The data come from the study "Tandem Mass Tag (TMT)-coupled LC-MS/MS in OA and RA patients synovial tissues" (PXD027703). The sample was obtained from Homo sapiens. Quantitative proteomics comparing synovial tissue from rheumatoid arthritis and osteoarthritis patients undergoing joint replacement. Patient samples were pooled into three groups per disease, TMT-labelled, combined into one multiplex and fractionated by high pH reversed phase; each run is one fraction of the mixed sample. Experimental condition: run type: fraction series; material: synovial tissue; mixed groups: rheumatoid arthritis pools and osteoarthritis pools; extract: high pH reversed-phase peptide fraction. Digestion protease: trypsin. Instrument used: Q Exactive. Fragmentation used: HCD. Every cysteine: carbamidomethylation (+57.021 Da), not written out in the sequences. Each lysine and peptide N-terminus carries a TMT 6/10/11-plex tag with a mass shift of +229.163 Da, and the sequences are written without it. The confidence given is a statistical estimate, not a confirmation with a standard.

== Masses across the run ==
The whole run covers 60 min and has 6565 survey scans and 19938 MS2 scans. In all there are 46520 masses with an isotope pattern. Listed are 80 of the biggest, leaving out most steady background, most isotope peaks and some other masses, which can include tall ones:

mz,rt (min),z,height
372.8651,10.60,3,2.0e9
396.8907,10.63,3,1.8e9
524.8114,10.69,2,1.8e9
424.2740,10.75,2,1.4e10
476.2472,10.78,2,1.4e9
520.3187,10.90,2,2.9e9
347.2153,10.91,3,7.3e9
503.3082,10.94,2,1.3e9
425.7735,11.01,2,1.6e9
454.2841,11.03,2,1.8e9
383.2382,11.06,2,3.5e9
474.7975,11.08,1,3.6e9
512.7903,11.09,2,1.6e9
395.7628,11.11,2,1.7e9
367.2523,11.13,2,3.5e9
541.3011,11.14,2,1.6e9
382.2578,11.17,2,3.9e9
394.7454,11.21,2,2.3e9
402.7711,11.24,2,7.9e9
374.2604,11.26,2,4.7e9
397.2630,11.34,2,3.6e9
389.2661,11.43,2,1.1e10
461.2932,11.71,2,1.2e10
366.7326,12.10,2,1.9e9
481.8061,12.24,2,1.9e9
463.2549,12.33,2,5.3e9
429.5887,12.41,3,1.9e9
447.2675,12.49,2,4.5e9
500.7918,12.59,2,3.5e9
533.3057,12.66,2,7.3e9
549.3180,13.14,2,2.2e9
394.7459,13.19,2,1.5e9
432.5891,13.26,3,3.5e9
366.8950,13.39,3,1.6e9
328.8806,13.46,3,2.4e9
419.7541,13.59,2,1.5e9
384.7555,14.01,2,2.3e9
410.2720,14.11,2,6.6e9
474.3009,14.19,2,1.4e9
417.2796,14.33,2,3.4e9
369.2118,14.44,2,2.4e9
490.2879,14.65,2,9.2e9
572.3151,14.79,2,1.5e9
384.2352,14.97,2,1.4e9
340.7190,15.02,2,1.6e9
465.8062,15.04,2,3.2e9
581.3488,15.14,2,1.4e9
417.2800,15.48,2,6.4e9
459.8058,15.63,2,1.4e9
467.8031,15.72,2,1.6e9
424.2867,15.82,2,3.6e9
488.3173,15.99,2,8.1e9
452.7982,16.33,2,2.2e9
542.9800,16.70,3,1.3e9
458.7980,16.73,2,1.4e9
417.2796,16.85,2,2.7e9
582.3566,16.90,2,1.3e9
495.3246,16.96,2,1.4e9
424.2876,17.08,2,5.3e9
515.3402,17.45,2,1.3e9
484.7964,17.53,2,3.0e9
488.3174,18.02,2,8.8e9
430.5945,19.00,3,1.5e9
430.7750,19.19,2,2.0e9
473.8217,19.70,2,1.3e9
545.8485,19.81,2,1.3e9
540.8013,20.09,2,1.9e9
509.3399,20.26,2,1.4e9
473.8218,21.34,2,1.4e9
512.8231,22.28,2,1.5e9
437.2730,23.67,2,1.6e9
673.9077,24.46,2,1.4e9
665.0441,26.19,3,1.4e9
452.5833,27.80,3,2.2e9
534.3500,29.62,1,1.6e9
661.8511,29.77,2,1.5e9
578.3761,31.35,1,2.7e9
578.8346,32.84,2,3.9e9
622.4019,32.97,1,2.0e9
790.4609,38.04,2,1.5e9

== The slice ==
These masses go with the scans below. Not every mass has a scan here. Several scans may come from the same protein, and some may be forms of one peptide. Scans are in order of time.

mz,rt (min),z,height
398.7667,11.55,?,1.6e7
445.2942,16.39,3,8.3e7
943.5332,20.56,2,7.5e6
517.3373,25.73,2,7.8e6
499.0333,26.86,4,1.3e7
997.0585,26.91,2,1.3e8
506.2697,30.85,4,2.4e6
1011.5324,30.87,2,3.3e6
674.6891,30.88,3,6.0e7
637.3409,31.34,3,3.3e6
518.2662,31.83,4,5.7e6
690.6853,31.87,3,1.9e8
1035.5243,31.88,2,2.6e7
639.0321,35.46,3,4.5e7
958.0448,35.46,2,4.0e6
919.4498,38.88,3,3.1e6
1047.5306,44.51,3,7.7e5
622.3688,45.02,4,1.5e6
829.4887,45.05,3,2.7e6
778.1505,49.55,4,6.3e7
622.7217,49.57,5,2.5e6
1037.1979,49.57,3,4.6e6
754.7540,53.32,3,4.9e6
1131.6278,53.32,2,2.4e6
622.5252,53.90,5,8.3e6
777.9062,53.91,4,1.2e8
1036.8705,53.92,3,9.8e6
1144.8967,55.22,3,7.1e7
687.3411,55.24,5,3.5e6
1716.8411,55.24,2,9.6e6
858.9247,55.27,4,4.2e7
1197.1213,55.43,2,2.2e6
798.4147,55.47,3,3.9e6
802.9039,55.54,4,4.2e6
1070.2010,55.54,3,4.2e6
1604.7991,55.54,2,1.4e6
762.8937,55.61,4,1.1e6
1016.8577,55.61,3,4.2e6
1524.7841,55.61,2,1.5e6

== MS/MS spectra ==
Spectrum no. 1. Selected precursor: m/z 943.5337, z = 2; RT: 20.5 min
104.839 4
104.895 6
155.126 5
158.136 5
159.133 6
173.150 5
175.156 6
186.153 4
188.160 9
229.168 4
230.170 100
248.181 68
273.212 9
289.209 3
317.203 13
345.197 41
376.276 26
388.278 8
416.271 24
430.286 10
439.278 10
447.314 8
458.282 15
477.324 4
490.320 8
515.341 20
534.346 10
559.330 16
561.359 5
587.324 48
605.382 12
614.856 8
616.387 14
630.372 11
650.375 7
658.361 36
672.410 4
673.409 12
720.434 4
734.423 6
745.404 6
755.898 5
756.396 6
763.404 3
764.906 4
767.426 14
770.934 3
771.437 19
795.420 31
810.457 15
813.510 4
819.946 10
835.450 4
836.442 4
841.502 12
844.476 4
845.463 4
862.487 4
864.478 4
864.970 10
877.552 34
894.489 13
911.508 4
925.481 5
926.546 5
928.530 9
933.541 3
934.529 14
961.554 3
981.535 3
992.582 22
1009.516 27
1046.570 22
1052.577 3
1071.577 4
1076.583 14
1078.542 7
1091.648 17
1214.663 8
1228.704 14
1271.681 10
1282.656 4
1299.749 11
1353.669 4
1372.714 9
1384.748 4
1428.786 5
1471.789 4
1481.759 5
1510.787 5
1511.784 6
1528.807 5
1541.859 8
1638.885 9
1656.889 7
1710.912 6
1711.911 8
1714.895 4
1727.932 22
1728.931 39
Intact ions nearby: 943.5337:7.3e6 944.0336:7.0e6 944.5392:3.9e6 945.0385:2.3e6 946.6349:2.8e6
Interpreted peaks:
m/z 230.170: whole tag
m/z 317.203: a1
m/z 345.197: b1
m/z 376.276: y1
m/z 416.271: a2
m/z 430.286: y2-NH3
m/z 447.314: y2
m/z 559.330: y3-NH3
m/z 630.372: y4-NH3
m/z 810.457: y5
m/z 925.481: y6
m/z 961.554: b4
m/z 1076.583: b5
m/z 1541.859: y9
First choice: DVCKN[Deamidated]YAEAK, 55%
From: Albumin (ALB, P02768), if the peptide is right

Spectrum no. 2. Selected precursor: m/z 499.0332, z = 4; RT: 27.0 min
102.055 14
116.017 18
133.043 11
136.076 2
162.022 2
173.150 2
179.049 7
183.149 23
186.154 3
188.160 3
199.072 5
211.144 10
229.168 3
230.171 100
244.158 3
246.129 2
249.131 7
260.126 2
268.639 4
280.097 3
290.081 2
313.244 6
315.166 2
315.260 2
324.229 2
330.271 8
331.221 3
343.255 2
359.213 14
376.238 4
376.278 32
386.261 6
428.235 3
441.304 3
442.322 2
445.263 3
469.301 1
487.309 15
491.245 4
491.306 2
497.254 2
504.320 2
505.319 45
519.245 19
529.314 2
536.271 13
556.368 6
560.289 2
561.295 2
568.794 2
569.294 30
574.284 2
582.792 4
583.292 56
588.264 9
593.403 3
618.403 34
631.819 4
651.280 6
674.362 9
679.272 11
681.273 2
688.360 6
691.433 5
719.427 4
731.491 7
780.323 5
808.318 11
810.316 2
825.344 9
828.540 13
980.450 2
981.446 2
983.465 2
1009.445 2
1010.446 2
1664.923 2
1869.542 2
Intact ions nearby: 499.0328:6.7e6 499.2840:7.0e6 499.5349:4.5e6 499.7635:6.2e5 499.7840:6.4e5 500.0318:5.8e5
Interpreted peaks:
m/z 102.055: Imm-E
m/z 133.043: Imm-C(cam)
m/z 183.149: internal PL-CO
m/z 211.144: internal PL
m/z 230.171: whole tag
m/z 244.158: y2-H2O 2+
m/z 290.081: internal CE
m/z 324.229: internal PLL
m/z 331.221: a1
m/z 359.213: b1
m/z 376.278: y1
m/z 487.309: y2-H2O
m/z 491.245: a2
m/z 505.319: y2
m/z 519.245: b2
m/z 574.284: b5-H2O 2+
m/z 583.292: b5 2+
m/z 593.403: y6 2+
m/z 618.403: y3
m/z 631.819: b6 2+
m/z 651.280: a3
m/z 679.272: b3
m/z 688.360: b7 2+
m/z 731.491: y4
m/z 780.323: a4
m/z 808.318: b4
m/z 828.540: y5
First choice: ECCEKPLLEK, 99%
From: Albumin (ALB, P02768)

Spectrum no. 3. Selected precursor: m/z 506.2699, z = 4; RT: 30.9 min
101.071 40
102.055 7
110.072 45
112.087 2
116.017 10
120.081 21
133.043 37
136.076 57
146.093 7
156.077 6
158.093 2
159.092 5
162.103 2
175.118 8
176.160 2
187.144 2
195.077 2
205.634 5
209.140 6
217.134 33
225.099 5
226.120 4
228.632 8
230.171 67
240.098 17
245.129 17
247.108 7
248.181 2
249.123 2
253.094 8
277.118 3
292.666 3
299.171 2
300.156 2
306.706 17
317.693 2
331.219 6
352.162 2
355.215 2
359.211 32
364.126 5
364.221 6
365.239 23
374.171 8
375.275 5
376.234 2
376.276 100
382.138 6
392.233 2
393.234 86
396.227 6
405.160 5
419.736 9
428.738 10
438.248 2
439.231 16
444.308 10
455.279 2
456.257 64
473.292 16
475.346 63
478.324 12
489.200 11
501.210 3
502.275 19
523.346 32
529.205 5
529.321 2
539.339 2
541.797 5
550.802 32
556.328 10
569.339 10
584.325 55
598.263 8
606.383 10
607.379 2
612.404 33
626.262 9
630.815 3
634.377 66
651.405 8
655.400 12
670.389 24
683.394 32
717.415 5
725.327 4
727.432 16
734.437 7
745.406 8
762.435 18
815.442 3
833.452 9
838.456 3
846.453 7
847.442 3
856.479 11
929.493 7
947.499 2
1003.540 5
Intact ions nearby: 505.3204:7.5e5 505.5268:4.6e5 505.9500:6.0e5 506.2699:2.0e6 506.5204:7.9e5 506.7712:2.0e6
Interpreted peaks:
m/z 101.071: Imm-Q
m/z 102.055: Imm-E
m/z 110.072: Imm-H
m/z 120.081: Imm-F
m/z 133.043: Imm-C(cam)
m/z 136.076: Imm-Y
m/z 217.134: internal PF-CO
m/z 225.099: internal DH-CO
m/z 230.171: whole tag
m/z 245.129: internal PF
m/z 249.123: internal FE-CO
m/z 253.094: internal DH
m/z 277.118: internal FE
m/z 306.706: y3 2+
m/z 352.162: internal DHV
m/z 355.215: y4-H2O 2+
m/z 364.126: internal EDH-H2O
m/z 364.221: y4 2+
m/z 365.239: a1
m/z 374.171: internal PFE
m/z 376.276: y1
m/z 382.138: internal EDH
m/z 393.234: b1
m/z 405.160: internal CPF
m/z 419.736: y5-H2O 2+
m/z 428.738: y5 2+
m/z 475.346: y2
m/z 478.324: a2
m/z 489.200: internal PFED
m/z 502.275: y6 2+
m/z 529.205: internal FEDH
m/z 541.797: y7-H2O 2+
m/z 550.802: y7 2+
m/z 606.383: a3
m/z 612.404: y3
m/z 626.262: internal PFEDH
m/z 630.815: y8 2+
m/z 634.377: b3
m/z 725.327: internal PFEDHV
m/z 727.432: y4
m/z 734.437: a4
m/z 745.406: b4-NH3
m/z 762.435: b4
m/z 838.456: y5-H2O
m/z 856.479: y5
m/z 1003.540: y6
First choice: YLQQCPFEDHVK, 99%
From: Albumin (ALB, P02768)

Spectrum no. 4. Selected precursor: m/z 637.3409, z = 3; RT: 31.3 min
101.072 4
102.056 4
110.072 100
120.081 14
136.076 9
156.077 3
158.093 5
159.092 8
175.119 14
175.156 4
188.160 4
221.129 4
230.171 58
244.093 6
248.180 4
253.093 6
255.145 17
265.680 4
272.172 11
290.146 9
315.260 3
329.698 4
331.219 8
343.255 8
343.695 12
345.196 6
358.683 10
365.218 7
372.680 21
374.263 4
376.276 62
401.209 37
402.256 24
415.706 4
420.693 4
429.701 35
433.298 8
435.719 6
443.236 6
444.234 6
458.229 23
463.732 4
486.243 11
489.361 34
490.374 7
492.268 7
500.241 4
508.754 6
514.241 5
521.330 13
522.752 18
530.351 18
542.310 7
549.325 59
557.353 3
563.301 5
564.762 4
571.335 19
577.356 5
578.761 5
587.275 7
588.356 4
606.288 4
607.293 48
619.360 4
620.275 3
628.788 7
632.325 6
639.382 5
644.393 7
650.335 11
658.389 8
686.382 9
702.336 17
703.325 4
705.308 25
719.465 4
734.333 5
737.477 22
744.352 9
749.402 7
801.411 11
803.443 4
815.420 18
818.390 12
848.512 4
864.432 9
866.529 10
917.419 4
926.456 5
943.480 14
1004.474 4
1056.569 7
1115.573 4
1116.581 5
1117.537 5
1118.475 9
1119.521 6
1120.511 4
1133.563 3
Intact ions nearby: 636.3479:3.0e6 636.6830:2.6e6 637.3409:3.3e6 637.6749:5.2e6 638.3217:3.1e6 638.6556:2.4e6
Interpreted peaks:
m/z 102.056: Imm-E
m/z 110.072: Imm-H
m/z 120.081: Imm-F
m/z 230.171: whole tag
m/z 244.093: internal NE
m/z 253.093: internal HD
m/z 331.219: b1
m/z 343.695: b4 2+
m/z 374.263: a2
m/z 376.276: y1
m/z 401.209: b5 2+
m/z 402.256: b2
m/z 458.229: b6 2+
m/z 489.361: y2
m/z 514.241: b7-NH3 2+
m/z 521.330: a3
m/z 522.752: b7 2+
m/z 549.325: b3
m/z 578.761: b8-NH3 2+
m/z 587.275: b8 2+
m/z 628.788: b9-H2O 2+
m/z 658.389: a4
m/z 686.382: b4
m/z 719.465: y4-H2O
m/z 737.477: y4
m/z 801.411: b5
m/z 848.512: y5-H2O
First choice: TAFHDNEETFLK, 99%
From: Albumin (ALB, P02768)

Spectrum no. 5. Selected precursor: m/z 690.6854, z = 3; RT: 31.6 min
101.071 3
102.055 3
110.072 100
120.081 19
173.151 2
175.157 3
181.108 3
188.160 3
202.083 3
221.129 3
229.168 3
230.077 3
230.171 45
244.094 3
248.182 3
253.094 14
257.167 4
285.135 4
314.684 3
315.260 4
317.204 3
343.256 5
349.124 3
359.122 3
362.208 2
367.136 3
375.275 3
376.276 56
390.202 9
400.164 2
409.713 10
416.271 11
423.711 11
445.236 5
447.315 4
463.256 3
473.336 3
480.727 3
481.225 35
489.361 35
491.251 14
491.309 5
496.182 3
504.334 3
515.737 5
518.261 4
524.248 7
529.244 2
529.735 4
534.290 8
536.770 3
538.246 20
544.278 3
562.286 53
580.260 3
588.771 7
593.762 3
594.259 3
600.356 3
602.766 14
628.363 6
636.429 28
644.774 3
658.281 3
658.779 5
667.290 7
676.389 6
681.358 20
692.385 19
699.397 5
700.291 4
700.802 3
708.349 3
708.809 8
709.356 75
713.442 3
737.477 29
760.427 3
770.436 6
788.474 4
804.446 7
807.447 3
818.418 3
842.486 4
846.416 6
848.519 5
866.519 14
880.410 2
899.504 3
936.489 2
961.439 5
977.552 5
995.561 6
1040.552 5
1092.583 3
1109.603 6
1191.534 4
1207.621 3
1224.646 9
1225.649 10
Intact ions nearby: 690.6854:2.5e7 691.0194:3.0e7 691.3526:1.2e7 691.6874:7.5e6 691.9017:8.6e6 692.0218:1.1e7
Against scan 4, the neutral mass is about 160.03 Da heavier. Shared peaks include that scan's y1, y2 and y4. Shifted by that mass, divided by the ion's charge: that scan's b1 to 491.251 (b2 here), b2 to 562.286 (b3 here), b3 to 709.356 (b4 here), b4 to 846.416 (b5 here), b4 2+ to 423.711 (b5 2+ here).
Interpreted peaks:
m/z 102.055: Imm-E
m/z 110.072: Imm-H
m/z 120.081: Imm-F
m/z 202.083: internal DN-CO
m/z 230.077: internal DN
m/z 230.171: whole tag
m/z 244.094: internal NE
m/z 253.094: internal HD
m/z 285.135: internal FH
m/z 359.122: internal DNE
m/z 362.208: a1
m/z 367.136: internal HDN
m/z 376.276: y1
m/z 390.202: b1
m/z 400.164: internal FHD
m/z 423.711: b5 2+
m/z 463.256: a2
m/z 481.225: b6 2+
m/z 489.361: y2
m/z 491.251: b2
m/z 496.182: internal HDNE
m/z 529.244: b7-H2O 2+
m/z 529.735: b7-NH3 2+
m/z 534.290: a3
m/z 538.246: b7 2+
m/z 544.278: b3-H2O
m/z 562.286: b3
m/z 593.762: b8-H2O 2+
m/z 594.259: b8-NH3 2+
m/z 602.766: b8 2+
m/z 636.429: y3
m/z 658.281: b9-H2O 2+
m/z 658.779: b9-NH3 2+
m/z 667.290: b9 2+
m/z 681.358: a4
m/z 708.809: b10-H2O 2+
m/z 709.356: b4
m/z 737.477: y4
m/z 818.418: a5
m/z 846.416: b5
m/z 866.519: y5
m/z 961.439: b6
m/z 977.552: y6-H2O
m/z 995.561: y6
m/z 1092.583: y7-NH3
m/z 1109.603: y7
First choice: CTAFHDNEETFLK, 99%
From: Albumin (ALB, P02768)

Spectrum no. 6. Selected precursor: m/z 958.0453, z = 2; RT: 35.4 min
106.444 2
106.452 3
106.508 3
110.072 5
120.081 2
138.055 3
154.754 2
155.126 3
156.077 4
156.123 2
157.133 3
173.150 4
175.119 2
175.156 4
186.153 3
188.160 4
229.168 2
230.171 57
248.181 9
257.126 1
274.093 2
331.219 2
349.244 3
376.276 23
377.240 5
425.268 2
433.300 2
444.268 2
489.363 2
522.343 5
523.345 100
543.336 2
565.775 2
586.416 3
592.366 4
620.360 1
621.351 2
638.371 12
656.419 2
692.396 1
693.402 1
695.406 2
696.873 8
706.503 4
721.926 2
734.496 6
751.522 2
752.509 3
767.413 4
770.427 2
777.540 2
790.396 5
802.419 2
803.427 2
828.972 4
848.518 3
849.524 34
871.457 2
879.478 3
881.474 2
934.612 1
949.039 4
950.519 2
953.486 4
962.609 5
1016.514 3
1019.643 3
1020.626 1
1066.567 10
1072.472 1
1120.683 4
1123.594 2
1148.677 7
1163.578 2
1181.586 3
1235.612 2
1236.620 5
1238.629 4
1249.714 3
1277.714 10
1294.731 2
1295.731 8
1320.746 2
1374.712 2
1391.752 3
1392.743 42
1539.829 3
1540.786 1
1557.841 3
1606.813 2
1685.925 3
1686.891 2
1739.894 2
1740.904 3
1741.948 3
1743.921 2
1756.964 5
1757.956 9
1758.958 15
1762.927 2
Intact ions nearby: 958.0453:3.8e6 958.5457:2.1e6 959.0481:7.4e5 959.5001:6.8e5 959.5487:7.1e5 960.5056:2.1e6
Interpreted peaks:
m/z 120.081: Imm-F
m/z 230.171: whole tag
m/z 349.244: a1
m/z 376.276: y1
m/z 377.240: b1
m/z 523.345: y2
m/z 620.360: y3-H2O
m/z 621.351: y3-NH3
m/z 638.371: y3
m/z 696.873: b8 2+
m/z 706.503: a2
m/z 734.496: b2
m/z 767.413: y4
m/z 849.524: b3
m/z 934.612: a4
m/z 949.039: parent-H2O 2+
m/z 953.486: y6
m/z 962.609: b4
m/z 1019.643: b5
m/z 1066.567: y7
m/z 1120.683: a6
m/z 1148.677: b6
m/z 1163.578: y8-H2O
m/z 1181.586: y8
m/z 1249.714: a7
m/z 1277.714: b7
m/z 1374.712: b8-H2O
m/z 1392.743: b8
m/z 1539.829: b9
First choice: FKDLGEEN[Deamidated]FK, 99%
From: Albumin (ALB, P02768)

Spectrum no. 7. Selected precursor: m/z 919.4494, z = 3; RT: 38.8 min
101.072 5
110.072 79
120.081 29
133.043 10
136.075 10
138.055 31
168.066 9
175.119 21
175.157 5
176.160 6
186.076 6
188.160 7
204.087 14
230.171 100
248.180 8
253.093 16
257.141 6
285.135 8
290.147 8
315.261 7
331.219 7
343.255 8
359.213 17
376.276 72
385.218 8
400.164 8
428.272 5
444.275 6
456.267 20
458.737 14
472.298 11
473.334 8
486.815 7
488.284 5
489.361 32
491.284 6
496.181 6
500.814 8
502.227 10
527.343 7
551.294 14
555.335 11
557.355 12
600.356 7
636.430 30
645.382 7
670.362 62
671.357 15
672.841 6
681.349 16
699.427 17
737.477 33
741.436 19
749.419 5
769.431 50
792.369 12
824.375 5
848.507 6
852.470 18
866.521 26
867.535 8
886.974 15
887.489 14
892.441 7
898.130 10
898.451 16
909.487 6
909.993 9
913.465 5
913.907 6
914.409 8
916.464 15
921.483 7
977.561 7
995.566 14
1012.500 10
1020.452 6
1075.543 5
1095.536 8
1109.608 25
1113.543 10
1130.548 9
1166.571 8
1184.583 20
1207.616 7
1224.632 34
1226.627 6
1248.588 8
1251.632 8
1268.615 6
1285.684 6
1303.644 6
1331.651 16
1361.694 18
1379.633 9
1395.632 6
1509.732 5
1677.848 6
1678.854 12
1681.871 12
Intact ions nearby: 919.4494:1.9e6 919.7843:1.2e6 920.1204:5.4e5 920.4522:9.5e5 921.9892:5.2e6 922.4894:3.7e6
Relative to scan 5, the neutral mass is about 686.29 Da heavier. Recurring here: scan 5's y1, y2, y3, y4, y5, y6 and y7. Moved by the same mass, divided by the ion's charge: scan 5's b3 to 1248.588 (b9 here), b6 2+ to 824.375 (b12 2+ here).
Interpreted peaks:
m/z 110.072: Imm-H
m/z 120.081: Imm-F
m/z 133.043: Imm-C(cam)
m/z 230.171: whole tag
m/z 253.093: internal HD
m/z 257.141: internal FH-CO
m/z 285.135: internal FH
m/z 376.276: y1
m/z 400.164: internal FHD
m/z 428.272: a2
m/z 456.267: b2
m/z 489.361: y2
m/z 496.181: internal HDNE
m/z 527.343: a3
m/z 555.335: b3
m/z 636.430: y3
m/z 670.362: b4
m/z 672.841: y9-NH3 2+
m/z 681.349: y9 2+
m/z 737.477: y4
m/z 741.436: a5
m/z 769.431: b5
m/z 824.375: b12 2+
m/z 848.507: y5-H2O
m/z 852.470: b6-CH4SO
m/z 866.521: y5
m/z 898.451: b6-H2O
m/z 916.464: b6
m/z 977.561: y6-H2O
m/z 995.566: y6
m/z 1012.500: b7-CH4SO
m/z 1109.608: y7
m/z 1113.543: b8-CH4SO
m/z 1184.583: b9-CH4SO
m/z 1207.616: y8-NH3
m/z 1224.632: y8
m/z 1248.588: b9
m/z 1331.651: b10-CH4SO
m/z 1361.694: y9
First choice: PEVDVM[Oxidation]CTAFHDNEETFLK, 98%
From: Albumin (ALB, P02768)

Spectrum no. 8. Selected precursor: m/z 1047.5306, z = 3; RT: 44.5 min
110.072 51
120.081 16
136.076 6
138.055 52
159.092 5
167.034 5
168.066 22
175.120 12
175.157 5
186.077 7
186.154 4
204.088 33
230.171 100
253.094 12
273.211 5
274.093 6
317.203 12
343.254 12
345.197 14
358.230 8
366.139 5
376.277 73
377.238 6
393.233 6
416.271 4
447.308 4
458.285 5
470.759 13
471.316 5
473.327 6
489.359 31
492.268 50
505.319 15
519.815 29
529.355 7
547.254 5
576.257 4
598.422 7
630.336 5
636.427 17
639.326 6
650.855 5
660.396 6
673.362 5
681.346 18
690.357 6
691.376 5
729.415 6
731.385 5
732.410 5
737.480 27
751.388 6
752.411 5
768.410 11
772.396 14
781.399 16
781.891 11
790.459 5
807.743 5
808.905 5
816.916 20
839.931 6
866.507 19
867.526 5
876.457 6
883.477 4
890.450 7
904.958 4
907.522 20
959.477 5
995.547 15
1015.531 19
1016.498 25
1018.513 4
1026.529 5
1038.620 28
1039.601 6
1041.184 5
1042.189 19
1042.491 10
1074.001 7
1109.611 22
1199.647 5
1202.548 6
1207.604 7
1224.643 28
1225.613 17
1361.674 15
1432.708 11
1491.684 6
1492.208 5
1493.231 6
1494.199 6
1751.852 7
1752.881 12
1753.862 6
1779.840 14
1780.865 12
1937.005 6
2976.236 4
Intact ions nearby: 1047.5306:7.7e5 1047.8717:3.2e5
Against scan 5, this peptide measures about 1070.54 Da heavier. Shared peaks include that scan's y1, y2, y3, y4, y5, y6 and y7. Shifted by that mass, divided by the ion's charge: scan 5's b6 2+ to 1016.498 (b15 2+ here), b9 2+ to 1202.548 (b18 2+ here).
Interpreted peaks:
m/z 110.072: Imm-H
m/z 120.081: Imm-F
m/z 230.171: whole tag
m/z 253.094: internal HD
m/z 343.254: b1
m/z 376.277: y1
m/z 489.359: y2
m/z 519.815: b7 2+
m/z 598.422: b3
m/z 636.427: y3
m/z 650.855: b9 2+
m/z 681.346: y9 2+
m/z 737.480: y4
m/z 772.396: b11-H2O 2+
m/z 781.399: b11 2+
m/z 781.891: y11-NH3 2+
m/z 816.916: b12 2+
m/z 866.507: y5
m/z 890.450: b13 2+
m/z 995.547: y6
m/z 1016.498: b15 2+
m/z 1038.620: b7
m/z 1109.611: y7
m/z 1202.548: b18 2+
m/z 1207.604: y8-NH3
m/z 1224.643: y8
m/z 1361.674: y9
First choice: LVRPEVDVM[Dioxidation]CTAFHDNEETFLK, 90%
From: Albumin (ALB, P02768)

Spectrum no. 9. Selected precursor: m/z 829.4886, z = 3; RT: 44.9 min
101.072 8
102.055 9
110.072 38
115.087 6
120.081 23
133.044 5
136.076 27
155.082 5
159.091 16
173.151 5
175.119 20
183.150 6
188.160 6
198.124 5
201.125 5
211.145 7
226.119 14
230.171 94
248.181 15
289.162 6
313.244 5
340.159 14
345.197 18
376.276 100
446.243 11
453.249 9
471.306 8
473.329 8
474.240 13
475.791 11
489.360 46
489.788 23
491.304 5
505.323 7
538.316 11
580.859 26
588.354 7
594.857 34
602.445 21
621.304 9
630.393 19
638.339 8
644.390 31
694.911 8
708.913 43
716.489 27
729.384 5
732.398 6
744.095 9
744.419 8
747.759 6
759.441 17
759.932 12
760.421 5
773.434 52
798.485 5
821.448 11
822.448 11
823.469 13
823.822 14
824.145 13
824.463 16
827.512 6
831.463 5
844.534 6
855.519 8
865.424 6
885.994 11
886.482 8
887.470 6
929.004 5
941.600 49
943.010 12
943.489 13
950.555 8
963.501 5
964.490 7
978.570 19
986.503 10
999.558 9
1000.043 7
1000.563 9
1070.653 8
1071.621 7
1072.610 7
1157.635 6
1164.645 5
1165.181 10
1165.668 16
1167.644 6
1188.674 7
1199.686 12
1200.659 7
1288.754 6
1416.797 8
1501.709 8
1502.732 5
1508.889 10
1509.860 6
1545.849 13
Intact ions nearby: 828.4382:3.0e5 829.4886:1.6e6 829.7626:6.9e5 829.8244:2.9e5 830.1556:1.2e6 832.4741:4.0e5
Interpreted peaks:
m/z 101.072: Imm-Q
m/z 102.055: Imm-E
m/z 120.081: Imm-F
m/z 183.150: internal PL-CO
m/z 198.124: internal PQ-CO
m/z 211.145: internal PL
m/z 226.119: internal PQ
m/z 230.171: whole tag
m/z 340.159: internal PQN
m/z 345.197: b1
m/z 376.276: y1
m/z 446.243: a2
m/z 453.249: internal PQNL
m/z 471.306: y6 2+
m/z 474.240: b2
m/z 489.360: y2
m/z 489.788: b4 2+
m/z 538.316: b5 2+
m/z 594.857: b6 2+
m/z 602.445: y3
m/z 621.304: b3
m/z 644.390: b7 2+
m/z 708.913: b8 2+
m/z 716.489: y4
m/z 773.434: b9 2+
m/z 823.822: parent-NH3 3+
m/z 827.512: y5-NH3
m/z 885.994: b11 2+
m/z 941.600: y6
m/z 943.010: b12 2+
m/z 978.570: b4
m/z 999.558: b13 2+
m/z 1070.653: y7
m/z 1199.686: y8
m/z 1508.889: y11
m/z 1545.849: b9
First choice: DEFKPLVEEPQNLIK, 99%
From: Albumin (ALB, P02768)

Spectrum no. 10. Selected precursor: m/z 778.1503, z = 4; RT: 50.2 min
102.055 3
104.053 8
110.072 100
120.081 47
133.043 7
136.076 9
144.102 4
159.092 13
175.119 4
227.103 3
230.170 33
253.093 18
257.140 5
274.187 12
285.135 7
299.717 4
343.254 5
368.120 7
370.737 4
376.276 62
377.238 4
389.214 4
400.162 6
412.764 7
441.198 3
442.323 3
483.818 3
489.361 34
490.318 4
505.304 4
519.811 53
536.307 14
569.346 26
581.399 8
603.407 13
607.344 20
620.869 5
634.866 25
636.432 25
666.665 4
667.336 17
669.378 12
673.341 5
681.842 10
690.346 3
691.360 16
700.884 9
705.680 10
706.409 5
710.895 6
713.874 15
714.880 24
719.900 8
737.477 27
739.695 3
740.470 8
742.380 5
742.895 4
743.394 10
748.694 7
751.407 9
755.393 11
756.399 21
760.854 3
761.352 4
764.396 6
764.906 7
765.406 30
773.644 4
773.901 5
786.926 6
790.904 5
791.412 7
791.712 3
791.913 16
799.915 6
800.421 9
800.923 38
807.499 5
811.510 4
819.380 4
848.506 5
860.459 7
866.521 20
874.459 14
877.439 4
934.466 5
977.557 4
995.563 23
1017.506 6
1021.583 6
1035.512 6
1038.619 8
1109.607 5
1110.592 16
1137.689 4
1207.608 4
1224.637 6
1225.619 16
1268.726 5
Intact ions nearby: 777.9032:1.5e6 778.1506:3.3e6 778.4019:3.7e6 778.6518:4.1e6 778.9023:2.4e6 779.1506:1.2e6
Compared with scan 8, this peptide measures about 31.00 Da lighter. Recurring here: that scan's b7, b7 2+, y1, y2, y3, y4, y5 and y6.
Interpreted peaks:
m/z 102.055: Imm-E
m/z 104.053: Imm-M
m/z 110.072: Imm-H
m/z 120.081: Imm-F
m/z 133.043: Imm-C(cam)
m/z 227.103: internal PE
m/z 230.170: whole tag
m/z 253.093: internal HD
m/z 257.140: internal FH-CO
m/z 285.135: internal FH
m/z 299.717: b3 2+
m/z 343.254: b1
m/z 368.120: internal HDN[Deamidated]
m/z 376.276: y1
m/z 400.162: internal FHD
m/z 412.764: b5 2+
m/z 441.198: internal PEVD
m/z 442.323: b2
m/z 489.361: y2
m/z 519.811: b7 2+
m/z 569.346: b8 2+
m/z 581.399: b3-NH3
m/z 634.866: b9 2+
m/z 636.432: y3
m/z 667.336: b15 3+
m/z 681.842: y9 2+
m/z 705.680: b16 3+
m/z 714.880: b10 2+
m/z 737.477: y4
m/z 748.694: b17 3+
m/z 756.399: b11-H2O 2+
m/z 765.406: b11 2+
m/z 773.644: parent-H2O 4+
m/z 773.901: parent-NH3 4+
m/z 791.712: b18 3+
m/z 791.913: b12-H2O 2+
m/z 800.923: b12 2+
m/z 807.499: b5-NH3
m/z 848.506: y5-H2O
m/z 866.521: y5
m/z 874.459: b13 2+
m/z 934.466: b14-NH3 2+
m/z 977.557: y6-H2O
m/z 995.563: y6
m/z 1021.583: b7-NH3
m/z 1038.619: b7
m/z 1110.592: y7
m/z 1137.689: b8
m/z 1207.608: y8-H2O
m/z 1225.619: y8
m/z 1268.726: b9
First choice: LVRPEVDVMCTAFHDN[Deamidated]EETFLK, 98%
From: Albumin (ALB, P02768)

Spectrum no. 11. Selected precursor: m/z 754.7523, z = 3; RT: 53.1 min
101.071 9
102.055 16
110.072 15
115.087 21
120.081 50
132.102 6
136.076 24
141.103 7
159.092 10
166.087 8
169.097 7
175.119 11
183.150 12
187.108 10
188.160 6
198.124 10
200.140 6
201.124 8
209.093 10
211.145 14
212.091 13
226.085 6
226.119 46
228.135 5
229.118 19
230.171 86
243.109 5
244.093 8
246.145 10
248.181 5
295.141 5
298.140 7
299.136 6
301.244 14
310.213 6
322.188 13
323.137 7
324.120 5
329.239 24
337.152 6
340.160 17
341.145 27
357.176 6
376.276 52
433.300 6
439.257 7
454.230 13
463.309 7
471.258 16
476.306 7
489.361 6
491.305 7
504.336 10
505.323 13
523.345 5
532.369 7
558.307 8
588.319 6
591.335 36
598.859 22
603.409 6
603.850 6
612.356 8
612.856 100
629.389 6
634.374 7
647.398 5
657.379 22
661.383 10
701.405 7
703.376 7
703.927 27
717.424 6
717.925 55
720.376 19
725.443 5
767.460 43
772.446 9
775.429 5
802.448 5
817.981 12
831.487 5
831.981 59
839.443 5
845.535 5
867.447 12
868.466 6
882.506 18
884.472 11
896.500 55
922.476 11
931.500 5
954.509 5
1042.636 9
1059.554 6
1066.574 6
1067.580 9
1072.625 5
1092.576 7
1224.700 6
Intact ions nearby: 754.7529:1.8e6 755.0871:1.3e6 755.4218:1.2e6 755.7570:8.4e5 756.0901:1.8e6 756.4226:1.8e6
Interpreted peaks:
m/z 101.071: Imm-Q
m/z 102.055: Imm-E
m/z 120.081: Imm-F
m/z 132.102: y1
m/z 228.135: y2-H2O
m/z 229.118: y2-NH3
m/z 230.171: whole tag
m/z 246.145: y2
m/z 301.244: a1
m/z 310.213: internal PLV
m/z 329.239: b1
m/z 340.160: internal PQN
m/z 357.176: y3-NH3
m/z 439.257: internal PLVE
m/z 454.230: y4-NH3
m/z 471.258: y4
m/z 476.306: b2
m/z 591.335: b3
m/z 603.850: b6-H2O 2+
m/z 612.856: b6 2+
m/z 634.374: internal EFK
m/z 661.383: b7 2+
m/z 717.925: b8 2+
m/z 720.376: b4
m/z 767.460: b9 2+
m/z 831.981: b10 2+
m/z 867.447: b5
m/z 896.500: b11 2+
m/z 1224.700: b6
First choice: VFDEFKPLVEEPQNL, 99%
From: Albumin (ALB, P02768)

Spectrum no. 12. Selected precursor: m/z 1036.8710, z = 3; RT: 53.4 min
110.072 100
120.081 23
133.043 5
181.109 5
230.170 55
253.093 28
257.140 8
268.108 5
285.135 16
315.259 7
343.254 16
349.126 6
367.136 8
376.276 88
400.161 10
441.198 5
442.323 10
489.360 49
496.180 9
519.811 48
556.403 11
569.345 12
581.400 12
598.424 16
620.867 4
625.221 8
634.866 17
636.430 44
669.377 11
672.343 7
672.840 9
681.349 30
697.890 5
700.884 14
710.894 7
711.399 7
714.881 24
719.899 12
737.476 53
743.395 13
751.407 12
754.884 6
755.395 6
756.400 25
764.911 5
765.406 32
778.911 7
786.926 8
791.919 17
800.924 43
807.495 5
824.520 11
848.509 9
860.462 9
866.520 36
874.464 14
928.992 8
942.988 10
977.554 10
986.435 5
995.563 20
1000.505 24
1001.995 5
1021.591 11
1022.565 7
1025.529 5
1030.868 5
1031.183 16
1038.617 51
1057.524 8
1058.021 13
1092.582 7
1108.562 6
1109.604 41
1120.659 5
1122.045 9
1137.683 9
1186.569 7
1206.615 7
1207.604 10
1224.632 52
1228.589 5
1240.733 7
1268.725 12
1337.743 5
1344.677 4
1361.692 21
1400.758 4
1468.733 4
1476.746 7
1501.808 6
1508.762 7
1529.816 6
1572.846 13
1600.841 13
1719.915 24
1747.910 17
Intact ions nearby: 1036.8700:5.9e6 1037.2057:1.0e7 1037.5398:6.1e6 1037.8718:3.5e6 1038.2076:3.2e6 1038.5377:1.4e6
Against scan 10, the neutral mass is about 0.98 Da lighter. Recurring here: that scan's b12 2+, b13 2+, y1, y2, y3, y4, y5 and y6. Moved by the same mass, divided by the ion's charge: that scan's y7 to 1109.604, y8 to 1224.632, y9 2+ to 681.349.
Interpreted peaks:
m/z 110.072: Imm-H
m/z 120.081: Imm-F
m/z 133.043: Imm-C(cam)
m/z 230.170: whole tag
m/z 253.093: internal HD
m/z 257.140: internal FH-CO
m/z 285.135: internal FH
m/z 315.259: a1
m/z 343.254: b1
m/z 367.136: internal HDN
m/z 376.276: y1
m/z 400.161: internal FHD
m/z 441.198: internal PEVD
m/z 442.323: b2
m/z 489.360: y2
m/z 496.180: internal HDNE
m/z 519.811: b7 2+
m/z 569.345: b8 2+
m/z 581.400: b3-NH3
m/z 598.424: b3
m/z 634.866: b9 2+
m/z 636.430: y3
m/z 672.343: y9-H2O 2+
m/z 672.840: y9-NH3 2+
m/z 681.349: y9 2+
m/z 714.881: b10 2+
m/z 737.476: y4
m/z 754.884: y10 2+
m/z 756.400: b11-H2O 2+
m/z 765.406: b11 2+
m/z 791.919: b12-H2O 2+
m/z 800.924: b12 2+
m/z 807.495: b5-NH3
m/z 824.520: b5
m/z 848.509: y5-H2O
m/z 866.520: y5
m/z 874.464: b13 2+
m/z 942.988: b14 2+
m/z 977.554: y6-H2O
m/z 995.563: y6
m/z 1000.505: b15 2+
m/z 1021.591: b7-NH3
m/z 1030.868: parent-H2O 3+
m/z 1038.617: b7
m/z 1057.524: b16 2+
m/z 1058.021: b16 2+ iso1
m/z 1092.582: y7-NH3
m/z 1109.604: y7
m/z 1120.659: b8-NH3
m/z 1122.045: b17 2+
m/z 1137.683: b8
m/z 1186.569: b18 2+
m/z 1206.615: y8-H2O
m/z 1207.604: y8-NH3
m/z 1224.632: y8
m/z 1240.733: a9
m/z 1268.725: b9
m/z 1344.677: y9-NH3
m/z 1361.692: y9
m/z 1501.808: a11
m/z 1508.762: y10
m/z 1529.816: b11
m/z 1572.846: a12
m/z 1600.841: b12
m/z 1719.915: a13
m/z 1747.910: b13
First choice: LVRPEVDVMCTAFHDNEETFLK, 99%
From: Albumin (ALB, P02768)

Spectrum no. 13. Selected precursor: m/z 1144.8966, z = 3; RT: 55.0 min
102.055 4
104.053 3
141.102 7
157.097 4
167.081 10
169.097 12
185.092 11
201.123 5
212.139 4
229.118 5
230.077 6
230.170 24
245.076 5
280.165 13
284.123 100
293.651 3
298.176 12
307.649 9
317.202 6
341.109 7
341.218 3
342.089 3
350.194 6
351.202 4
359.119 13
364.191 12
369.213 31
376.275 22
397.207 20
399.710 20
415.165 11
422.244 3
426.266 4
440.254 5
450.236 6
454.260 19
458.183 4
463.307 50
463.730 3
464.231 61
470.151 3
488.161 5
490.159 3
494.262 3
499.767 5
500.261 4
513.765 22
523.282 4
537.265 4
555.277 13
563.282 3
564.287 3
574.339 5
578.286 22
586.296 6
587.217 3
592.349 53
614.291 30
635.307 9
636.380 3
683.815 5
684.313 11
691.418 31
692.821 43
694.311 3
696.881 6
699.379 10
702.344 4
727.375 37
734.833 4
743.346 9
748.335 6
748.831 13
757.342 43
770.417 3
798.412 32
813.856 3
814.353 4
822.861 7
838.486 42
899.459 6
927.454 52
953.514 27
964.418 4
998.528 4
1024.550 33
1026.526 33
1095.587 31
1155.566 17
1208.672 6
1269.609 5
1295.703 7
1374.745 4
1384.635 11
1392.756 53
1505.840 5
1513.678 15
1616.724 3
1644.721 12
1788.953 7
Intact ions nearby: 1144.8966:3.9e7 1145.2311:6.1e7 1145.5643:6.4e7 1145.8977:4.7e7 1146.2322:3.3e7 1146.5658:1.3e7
Interpreted peaks:
m/z 102.055: Imm-E
m/z 104.053: Imm-M
m/z 141.102: internal PA-CO
m/z 157.097: internal PS-CO
m/z 167.081: internal PS-H2O
m/z 169.097: internal PA
m/z 185.092: internal PS
m/z 201.123: internal SL
m/z 229.118: internal EV
m/z 230.077: internal ND
m/z 230.170: whole tag
m/z 245.076: internal DE
m/z 280.165: internal LPS-H2O
m/z 284.123: internal PAD
m/z 298.176: internal LPS
m/z 307.649: b3 2+
m/z 317.202: b1
m/z 341.109: internal END-H2O
m/z 359.119: internal END
m/z 364.191: b4 2+
m/z 369.213: internal PSLA
m/z 376.275: y1
m/z 397.207: internal PADL
m/z 399.710: b5 2+
m/z 415.165: internal MPAD
m/z 426.266: a2
m/z 454.260: b2
m/z 463.307: y2
m/z 464.231: b6 2+
m/z 488.161: internal ENDE
m/z 490.159: internal NDEM
m/z 494.262: internal PADLP
m/z 513.765: b7 2+
m/z 555.277: internal PSLAAD
m/z 574.339: y3-H2O
m/z 578.286: b8 2+
m/z 586.296: a3
m/z 592.349: y3
m/z 614.291: b3
m/z 635.307: b9 2+
m/z 683.815: b10-H2O 2+
m/z 684.313: b10-NH3 2+
m/z 691.418: y4
m/z 692.821: b10 2+
m/z 696.881: y11 2+
m/z 699.379: a4
m/z 727.375: b4
m/z 748.335: b11-H2O 2+
m/z 748.831: b11-NH3 2+
m/z 757.342: b11 2+
m/z 770.417: a5
m/z 798.412: b5
m/z 813.856: b12-H2O 2+
m/z 814.353: b12-NH3 2+
m/z 822.861: b12 2+
m/z 838.486: y5
m/z 899.459: a6
m/z 927.454: b6
m/z 953.514: y6
m/z 964.418: b15 2+
m/z 998.528: a7
m/z 1024.550: y7
m/z 1026.526: b7
m/z 1095.587: y8
m/z 1155.566: b8
m/z 1208.672: y9
m/z 1269.609: b9
m/z 1295.703: y10
m/z 1374.745: y11-H2O
m/z 1384.635: b10
m/z 1392.756: y11
m/z 1505.840: y12
m/z 1513.678: b11
m/z 1616.724: a12
m/z 1644.721: b12
m/z 1788.953: y15
First choice: SHCIAEVENDEMPADLPSLAADFVESK, 99%
From: Albumin (ALB, P02768)

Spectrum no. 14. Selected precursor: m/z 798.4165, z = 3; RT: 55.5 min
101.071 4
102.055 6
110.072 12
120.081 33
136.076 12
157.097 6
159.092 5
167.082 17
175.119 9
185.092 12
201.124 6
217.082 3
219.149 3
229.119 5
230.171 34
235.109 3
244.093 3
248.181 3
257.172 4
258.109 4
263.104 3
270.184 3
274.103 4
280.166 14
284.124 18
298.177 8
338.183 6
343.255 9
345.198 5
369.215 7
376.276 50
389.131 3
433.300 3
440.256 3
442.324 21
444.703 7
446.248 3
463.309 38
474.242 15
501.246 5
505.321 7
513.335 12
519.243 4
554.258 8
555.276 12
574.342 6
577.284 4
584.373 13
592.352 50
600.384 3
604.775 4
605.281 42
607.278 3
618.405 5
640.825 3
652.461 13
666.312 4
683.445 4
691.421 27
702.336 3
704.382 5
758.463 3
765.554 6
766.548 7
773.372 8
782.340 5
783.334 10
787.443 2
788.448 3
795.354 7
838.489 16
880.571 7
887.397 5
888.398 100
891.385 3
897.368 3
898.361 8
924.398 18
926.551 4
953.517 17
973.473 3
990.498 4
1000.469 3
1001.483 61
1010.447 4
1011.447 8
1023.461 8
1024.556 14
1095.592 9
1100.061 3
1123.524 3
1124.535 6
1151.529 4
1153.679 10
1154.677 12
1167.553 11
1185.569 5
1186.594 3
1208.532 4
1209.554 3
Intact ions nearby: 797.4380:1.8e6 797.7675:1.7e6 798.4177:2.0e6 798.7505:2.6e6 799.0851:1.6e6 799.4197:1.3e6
Compared with scan 13, this peptide measures about 1039.44 Da lighter. Recurring here: that scan's y1, y2, y3, y4, y5, y6, y7 and y8. Shifted by that mass: scan 13's b10 to 345.198 (b1 here), b11 to 474.242 (b2 here), b12 to 605.281 (b3 here).
Interpreted peaks:
m/z 102.055: Imm-E
m/z 120.081: Imm-F
m/z 157.097: internal PS-CO
m/z 167.082: internal PS-H2O
m/z 185.092: internal PS
m/z 201.124: internal SL
m/z 217.082: internal ES
m/z 229.119: internal DL
m/z 230.171: whole tag
m/z 235.109: internal DF-CO
m/z 258.109: internal AAD
m/z 263.104: internal DF
m/z 280.166: internal LPS-H2O
m/z 284.124: internal PAD
m/z 298.177: internal LPS
m/z 345.198: b1
m/z 369.215: internal PSLA
m/z 376.276: y1
m/z 446.248: a2
m/z 463.309: y2
m/z 474.242: b2
m/z 555.276: internal PSLAAD
m/z 574.342: y3-H2O
m/z 577.284: a3
m/z 592.352: y3
m/z 605.281: b3
m/z 691.421: y4
m/z 702.336: b4
m/z 773.372: b5
m/z 838.489: y5
m/z 888.398: b6
m/z 953.517: y6
m/z 1001.483: b7
m/z 1024.556: y7
m/z 1095.592: y8
m/z 1167.553: b9-H2O
m/z 1185.569: b9
First choice: DEMPADLPSLAADFVESK, 99%
From: Albumin (ALB, P02768)

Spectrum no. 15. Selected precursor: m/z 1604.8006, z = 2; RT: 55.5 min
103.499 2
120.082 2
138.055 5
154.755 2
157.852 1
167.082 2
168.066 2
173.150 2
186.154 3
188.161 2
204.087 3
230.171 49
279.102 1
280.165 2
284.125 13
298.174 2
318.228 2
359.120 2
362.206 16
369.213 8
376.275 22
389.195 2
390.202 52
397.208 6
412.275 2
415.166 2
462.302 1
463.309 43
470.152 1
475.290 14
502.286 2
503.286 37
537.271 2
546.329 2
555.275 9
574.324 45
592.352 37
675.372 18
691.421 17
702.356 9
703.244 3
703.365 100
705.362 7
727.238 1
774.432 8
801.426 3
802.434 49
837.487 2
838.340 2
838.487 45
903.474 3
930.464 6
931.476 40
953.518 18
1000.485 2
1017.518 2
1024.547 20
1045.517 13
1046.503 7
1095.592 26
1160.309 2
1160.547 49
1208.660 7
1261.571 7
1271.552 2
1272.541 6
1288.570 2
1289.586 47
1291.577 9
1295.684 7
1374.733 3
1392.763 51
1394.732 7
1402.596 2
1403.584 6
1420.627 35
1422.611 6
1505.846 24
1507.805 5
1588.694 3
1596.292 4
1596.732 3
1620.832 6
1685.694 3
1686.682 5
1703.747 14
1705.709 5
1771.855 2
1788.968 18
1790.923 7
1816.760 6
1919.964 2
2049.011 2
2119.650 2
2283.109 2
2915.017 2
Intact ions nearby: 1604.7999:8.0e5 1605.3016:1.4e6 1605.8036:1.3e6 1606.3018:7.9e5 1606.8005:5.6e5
Relative to scan 13, the neutral mass is about 224.08 Da lighter. The peaks in common include that scan's y5, y6, y7, y8, y9, y11, y12 and y15. Shifted by that mass: that scan's b3 to 390.202 (b1 here), b4 to 503.286 (b2 here), b5 to 574.324 (b3 here), b6 to 703.365 (b4 here), b7 to 802.434 (b5 here).
Interpreted peaks:
m/z 120.082: Imm-F
m/z 230.171: whole tag
m/z 280.165: internal LPS-H2O
m/z 284.125: internal PAD
m/z 298.174: internal LPS
m/z 359.120: internal END
m/z 362.206: a1
m/z 369.213: internal PSLA
m/z 376.275: y1
m/z 390.202: b1
m/z 397.208: internal PADL
m/z 415.166: internal MPAD
m/z 463.309: y2
m/z 475.290: a2
m/z 503.286: b2
m/z 546.329: a3
m/z 555.275: internal PSLAAD
m/z 574.324: b3
m/z 592.352: y3
m/z 675.372: a4
m/z 691.421: y4
m/z 703.365: b4
m/z 802.434: b5
m/z 838.487: y5
m/z 931.476: b6
m/z 953.518: y6
m/z 1017.518: a7
m/z 1024.547: y7
m/z 1045.517: b7
m/z 1095.592: y8
m/z 1160.547: b8
m/z 1208.660: y9
m/z 1289.586: b9
m/z 1374.733: y11-H2O
m/z 1392.763: y11
m/z 1403.584: b10-NH3
m/z 1420.627: b10
m/z 1505.846: y12
m/z 1596.292: parent-NH3 2+
m/z 1703.747: b13
m/z 1788.968: y15
First choice: CIAEVENDEMPADLPSLAADFVESK, 99%
From: Albumin (ALB, P02768)

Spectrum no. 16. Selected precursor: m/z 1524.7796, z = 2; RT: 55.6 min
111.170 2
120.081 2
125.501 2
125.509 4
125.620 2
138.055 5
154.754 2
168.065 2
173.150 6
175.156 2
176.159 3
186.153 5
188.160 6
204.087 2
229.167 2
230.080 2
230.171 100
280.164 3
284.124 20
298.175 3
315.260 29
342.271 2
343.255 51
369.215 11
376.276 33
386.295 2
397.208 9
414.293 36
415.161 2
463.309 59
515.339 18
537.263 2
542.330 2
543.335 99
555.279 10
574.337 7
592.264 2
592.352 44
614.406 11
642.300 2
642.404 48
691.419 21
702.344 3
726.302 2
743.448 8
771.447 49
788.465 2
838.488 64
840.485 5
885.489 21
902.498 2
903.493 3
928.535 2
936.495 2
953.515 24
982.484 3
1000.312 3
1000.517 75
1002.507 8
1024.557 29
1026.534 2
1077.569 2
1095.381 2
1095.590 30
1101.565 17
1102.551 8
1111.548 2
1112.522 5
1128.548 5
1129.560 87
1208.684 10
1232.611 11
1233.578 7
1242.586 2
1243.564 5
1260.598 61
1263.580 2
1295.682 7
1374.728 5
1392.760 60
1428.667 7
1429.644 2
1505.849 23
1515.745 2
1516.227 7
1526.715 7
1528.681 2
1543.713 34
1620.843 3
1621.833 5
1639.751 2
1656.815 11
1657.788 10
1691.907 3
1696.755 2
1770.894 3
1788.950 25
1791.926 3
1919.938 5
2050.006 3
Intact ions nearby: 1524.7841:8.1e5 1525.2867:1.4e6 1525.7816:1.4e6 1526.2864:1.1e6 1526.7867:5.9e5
Compared with scan 15, this peptide measures about 160.04 Da lighter. The peaks in common include that scan's y5, y6, y7, y8, y9, y11, y12 and y15. Shifted by that mass: scan 15's b3 to 414.293 (b2 here), b4 to 543.335 (b3 here), b5 to 642.404 (b4 here), b6 to 771.447 (b5 here), b7 to 885.489 (b6 here).
Interpreted peaks:
m/z 120.081: Imm-F
m/z 230.171: whole tag
m/z 280.164: internal LPS-H2O
m/z 284.124: internal PAD
m/z 298.175: internal LPS
m/z 315.260: a1
m/z 343.255: b1
m/z 369.215: internal PSLA
m/z 376.276: y1
m/z 386.295: a2
m/z 397.208: internal PADL
m/z 414.293: b2
m/z 463.309: y2
m/z 515.339: a3
m/z 543.335: b3
m/z 555.279: internal PSLAAD
m/z 574.337: y3-H2O
m/z 592.352: y3
m/z 614.406: a4
m/z 642.404: b4
m/z 691.419: y4
m/z 743.448: a5
m/z 771.447: b5
m/z 838.488: y5
m/z 885.489: b6
m/z 936.495: y6-NH3
m/z 953.515: y6
m/z 1000.517: b7
m/z 1024.557: y7
m/z 1095.590: y8
m/z 1101.565: a8
m/z 1111.548: b8-H2O
m/z 1129.560: b8
m/z 1208.684: y9
m/z 1232.611: a9
m/z 1242.586: b9-H2O
m/z 1243.564: b9-NH3
m/z 1260.598: b9
m/z 1392.760: y11
m/z 1505.849: y12
m/z 1543.713: b12
m/z 1656.815: b13
m/z 1691.907: y14
m/z 1788.950: y15
First choice: IAEVENDEMPADLPSLAADFVESK, 99%
From: Albumin (ALB, P02768)

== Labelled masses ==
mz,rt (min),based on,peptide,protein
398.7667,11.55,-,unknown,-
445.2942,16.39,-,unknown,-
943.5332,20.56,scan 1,DVCKN[Deamidated]YAEAK (uncertain),"ALB, if the peptide is right"
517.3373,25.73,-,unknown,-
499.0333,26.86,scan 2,ECCEKPLLEK,ALB
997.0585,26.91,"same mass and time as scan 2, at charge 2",ECCEKPLLEK,ALB
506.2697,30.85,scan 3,YLQQCPFEDHVK,ALB
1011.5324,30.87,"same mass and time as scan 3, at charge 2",YLQQCPFEDHVK,ALB
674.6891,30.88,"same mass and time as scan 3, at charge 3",YLQQCPFEDHVK,ALB
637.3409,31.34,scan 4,TAFHDNEETFLK,ALB
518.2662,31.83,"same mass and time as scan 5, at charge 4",CTAFHDNEETFLK,ALB
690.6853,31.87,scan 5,CTAFHDNEETFLK,ALB
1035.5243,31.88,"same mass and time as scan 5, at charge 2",CTAFHDNEETFLK,ALB
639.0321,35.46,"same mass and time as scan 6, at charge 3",FKDLGEEN[Deamidated]FK,ALB
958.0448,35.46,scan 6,FKDLGEEN[Deamidated]FK,ALB
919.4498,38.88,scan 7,PEVDVM[Oxidation]CTAFHDNEETFLK,ALB
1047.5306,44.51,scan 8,LVRPEVDVM[Dioxidation]CTAFHDNEETFLK,ALB
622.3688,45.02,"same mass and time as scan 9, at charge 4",DEFKPLVEEPQNLIK,ALB
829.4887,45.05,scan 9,DEFKPLVEEPQNLIK,ALB
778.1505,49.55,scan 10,LVRPEVDVMCTAFHDN[Deamidated]EETFLK,ALB
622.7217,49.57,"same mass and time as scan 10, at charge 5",LVRPEVDVMCTAFHDN[Deamidated]EETFLK,ALB
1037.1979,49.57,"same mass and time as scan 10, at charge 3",LVRPEVDVMCTAFHDN[Deamidated]EETFLK,ALB
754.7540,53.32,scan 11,VFDEFKPLVEEPQNL,ALB
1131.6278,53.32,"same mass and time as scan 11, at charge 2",VFDEFKPLVEEPQNL,ALB
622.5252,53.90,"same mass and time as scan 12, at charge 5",LVRPEVDVMCTAFHDNEETFLK,ALB
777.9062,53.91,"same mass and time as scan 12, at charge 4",LVRPEVDVMCTAFHDNEETFLK,ALB
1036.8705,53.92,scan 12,LVRPEVDVMCTAFHDNEETFLK,ALB
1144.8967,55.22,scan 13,SHCIAEVENDEMPADLPSLAADFVESK,ALB
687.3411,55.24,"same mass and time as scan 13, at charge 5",SHCIAEVENDEMPADLPSLAADFVESK,ALB
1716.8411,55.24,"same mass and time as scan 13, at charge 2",SHCIAEVENDEMPADLPSLAADFVESK,ALB
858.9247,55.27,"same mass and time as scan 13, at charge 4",SHCIAEVENDEMPADLPSLAADFVESK,ALB
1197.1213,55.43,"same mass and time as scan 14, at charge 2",DEMPADLPSLAADFVESK,ALB
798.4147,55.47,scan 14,DEMPADLPSLAADFVESK,ALB
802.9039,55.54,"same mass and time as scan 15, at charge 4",CIAEVENDEMPADLPSLAADFVESK,ALB
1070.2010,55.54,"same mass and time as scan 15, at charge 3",CIAEVENDEMPADLPSLAADFVESK,ALB
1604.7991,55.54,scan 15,CIAEVENDEMPADLPSLAADFVESK,ALB
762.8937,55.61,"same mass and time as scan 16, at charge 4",IAEVENDEMPADLPSLAADFVESK,ALB
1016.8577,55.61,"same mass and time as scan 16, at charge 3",IAEVENDEMPADLPSLAADFVESK,ALB
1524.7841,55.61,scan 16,IAEVENDEMPADLPSLAADFVESK,ALB

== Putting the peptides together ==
- Scans 2, 3, 4, 5, 6, 7, 8, 9, 10, 11, 12, 13, 14, 15 and 16: 13 peptides of Albumin (ALB, P02768). These scans cover residues 35-44, 54-65, 139-160, 301-337 and 397-413 of its 609 residues. Scan 1 may belong here too.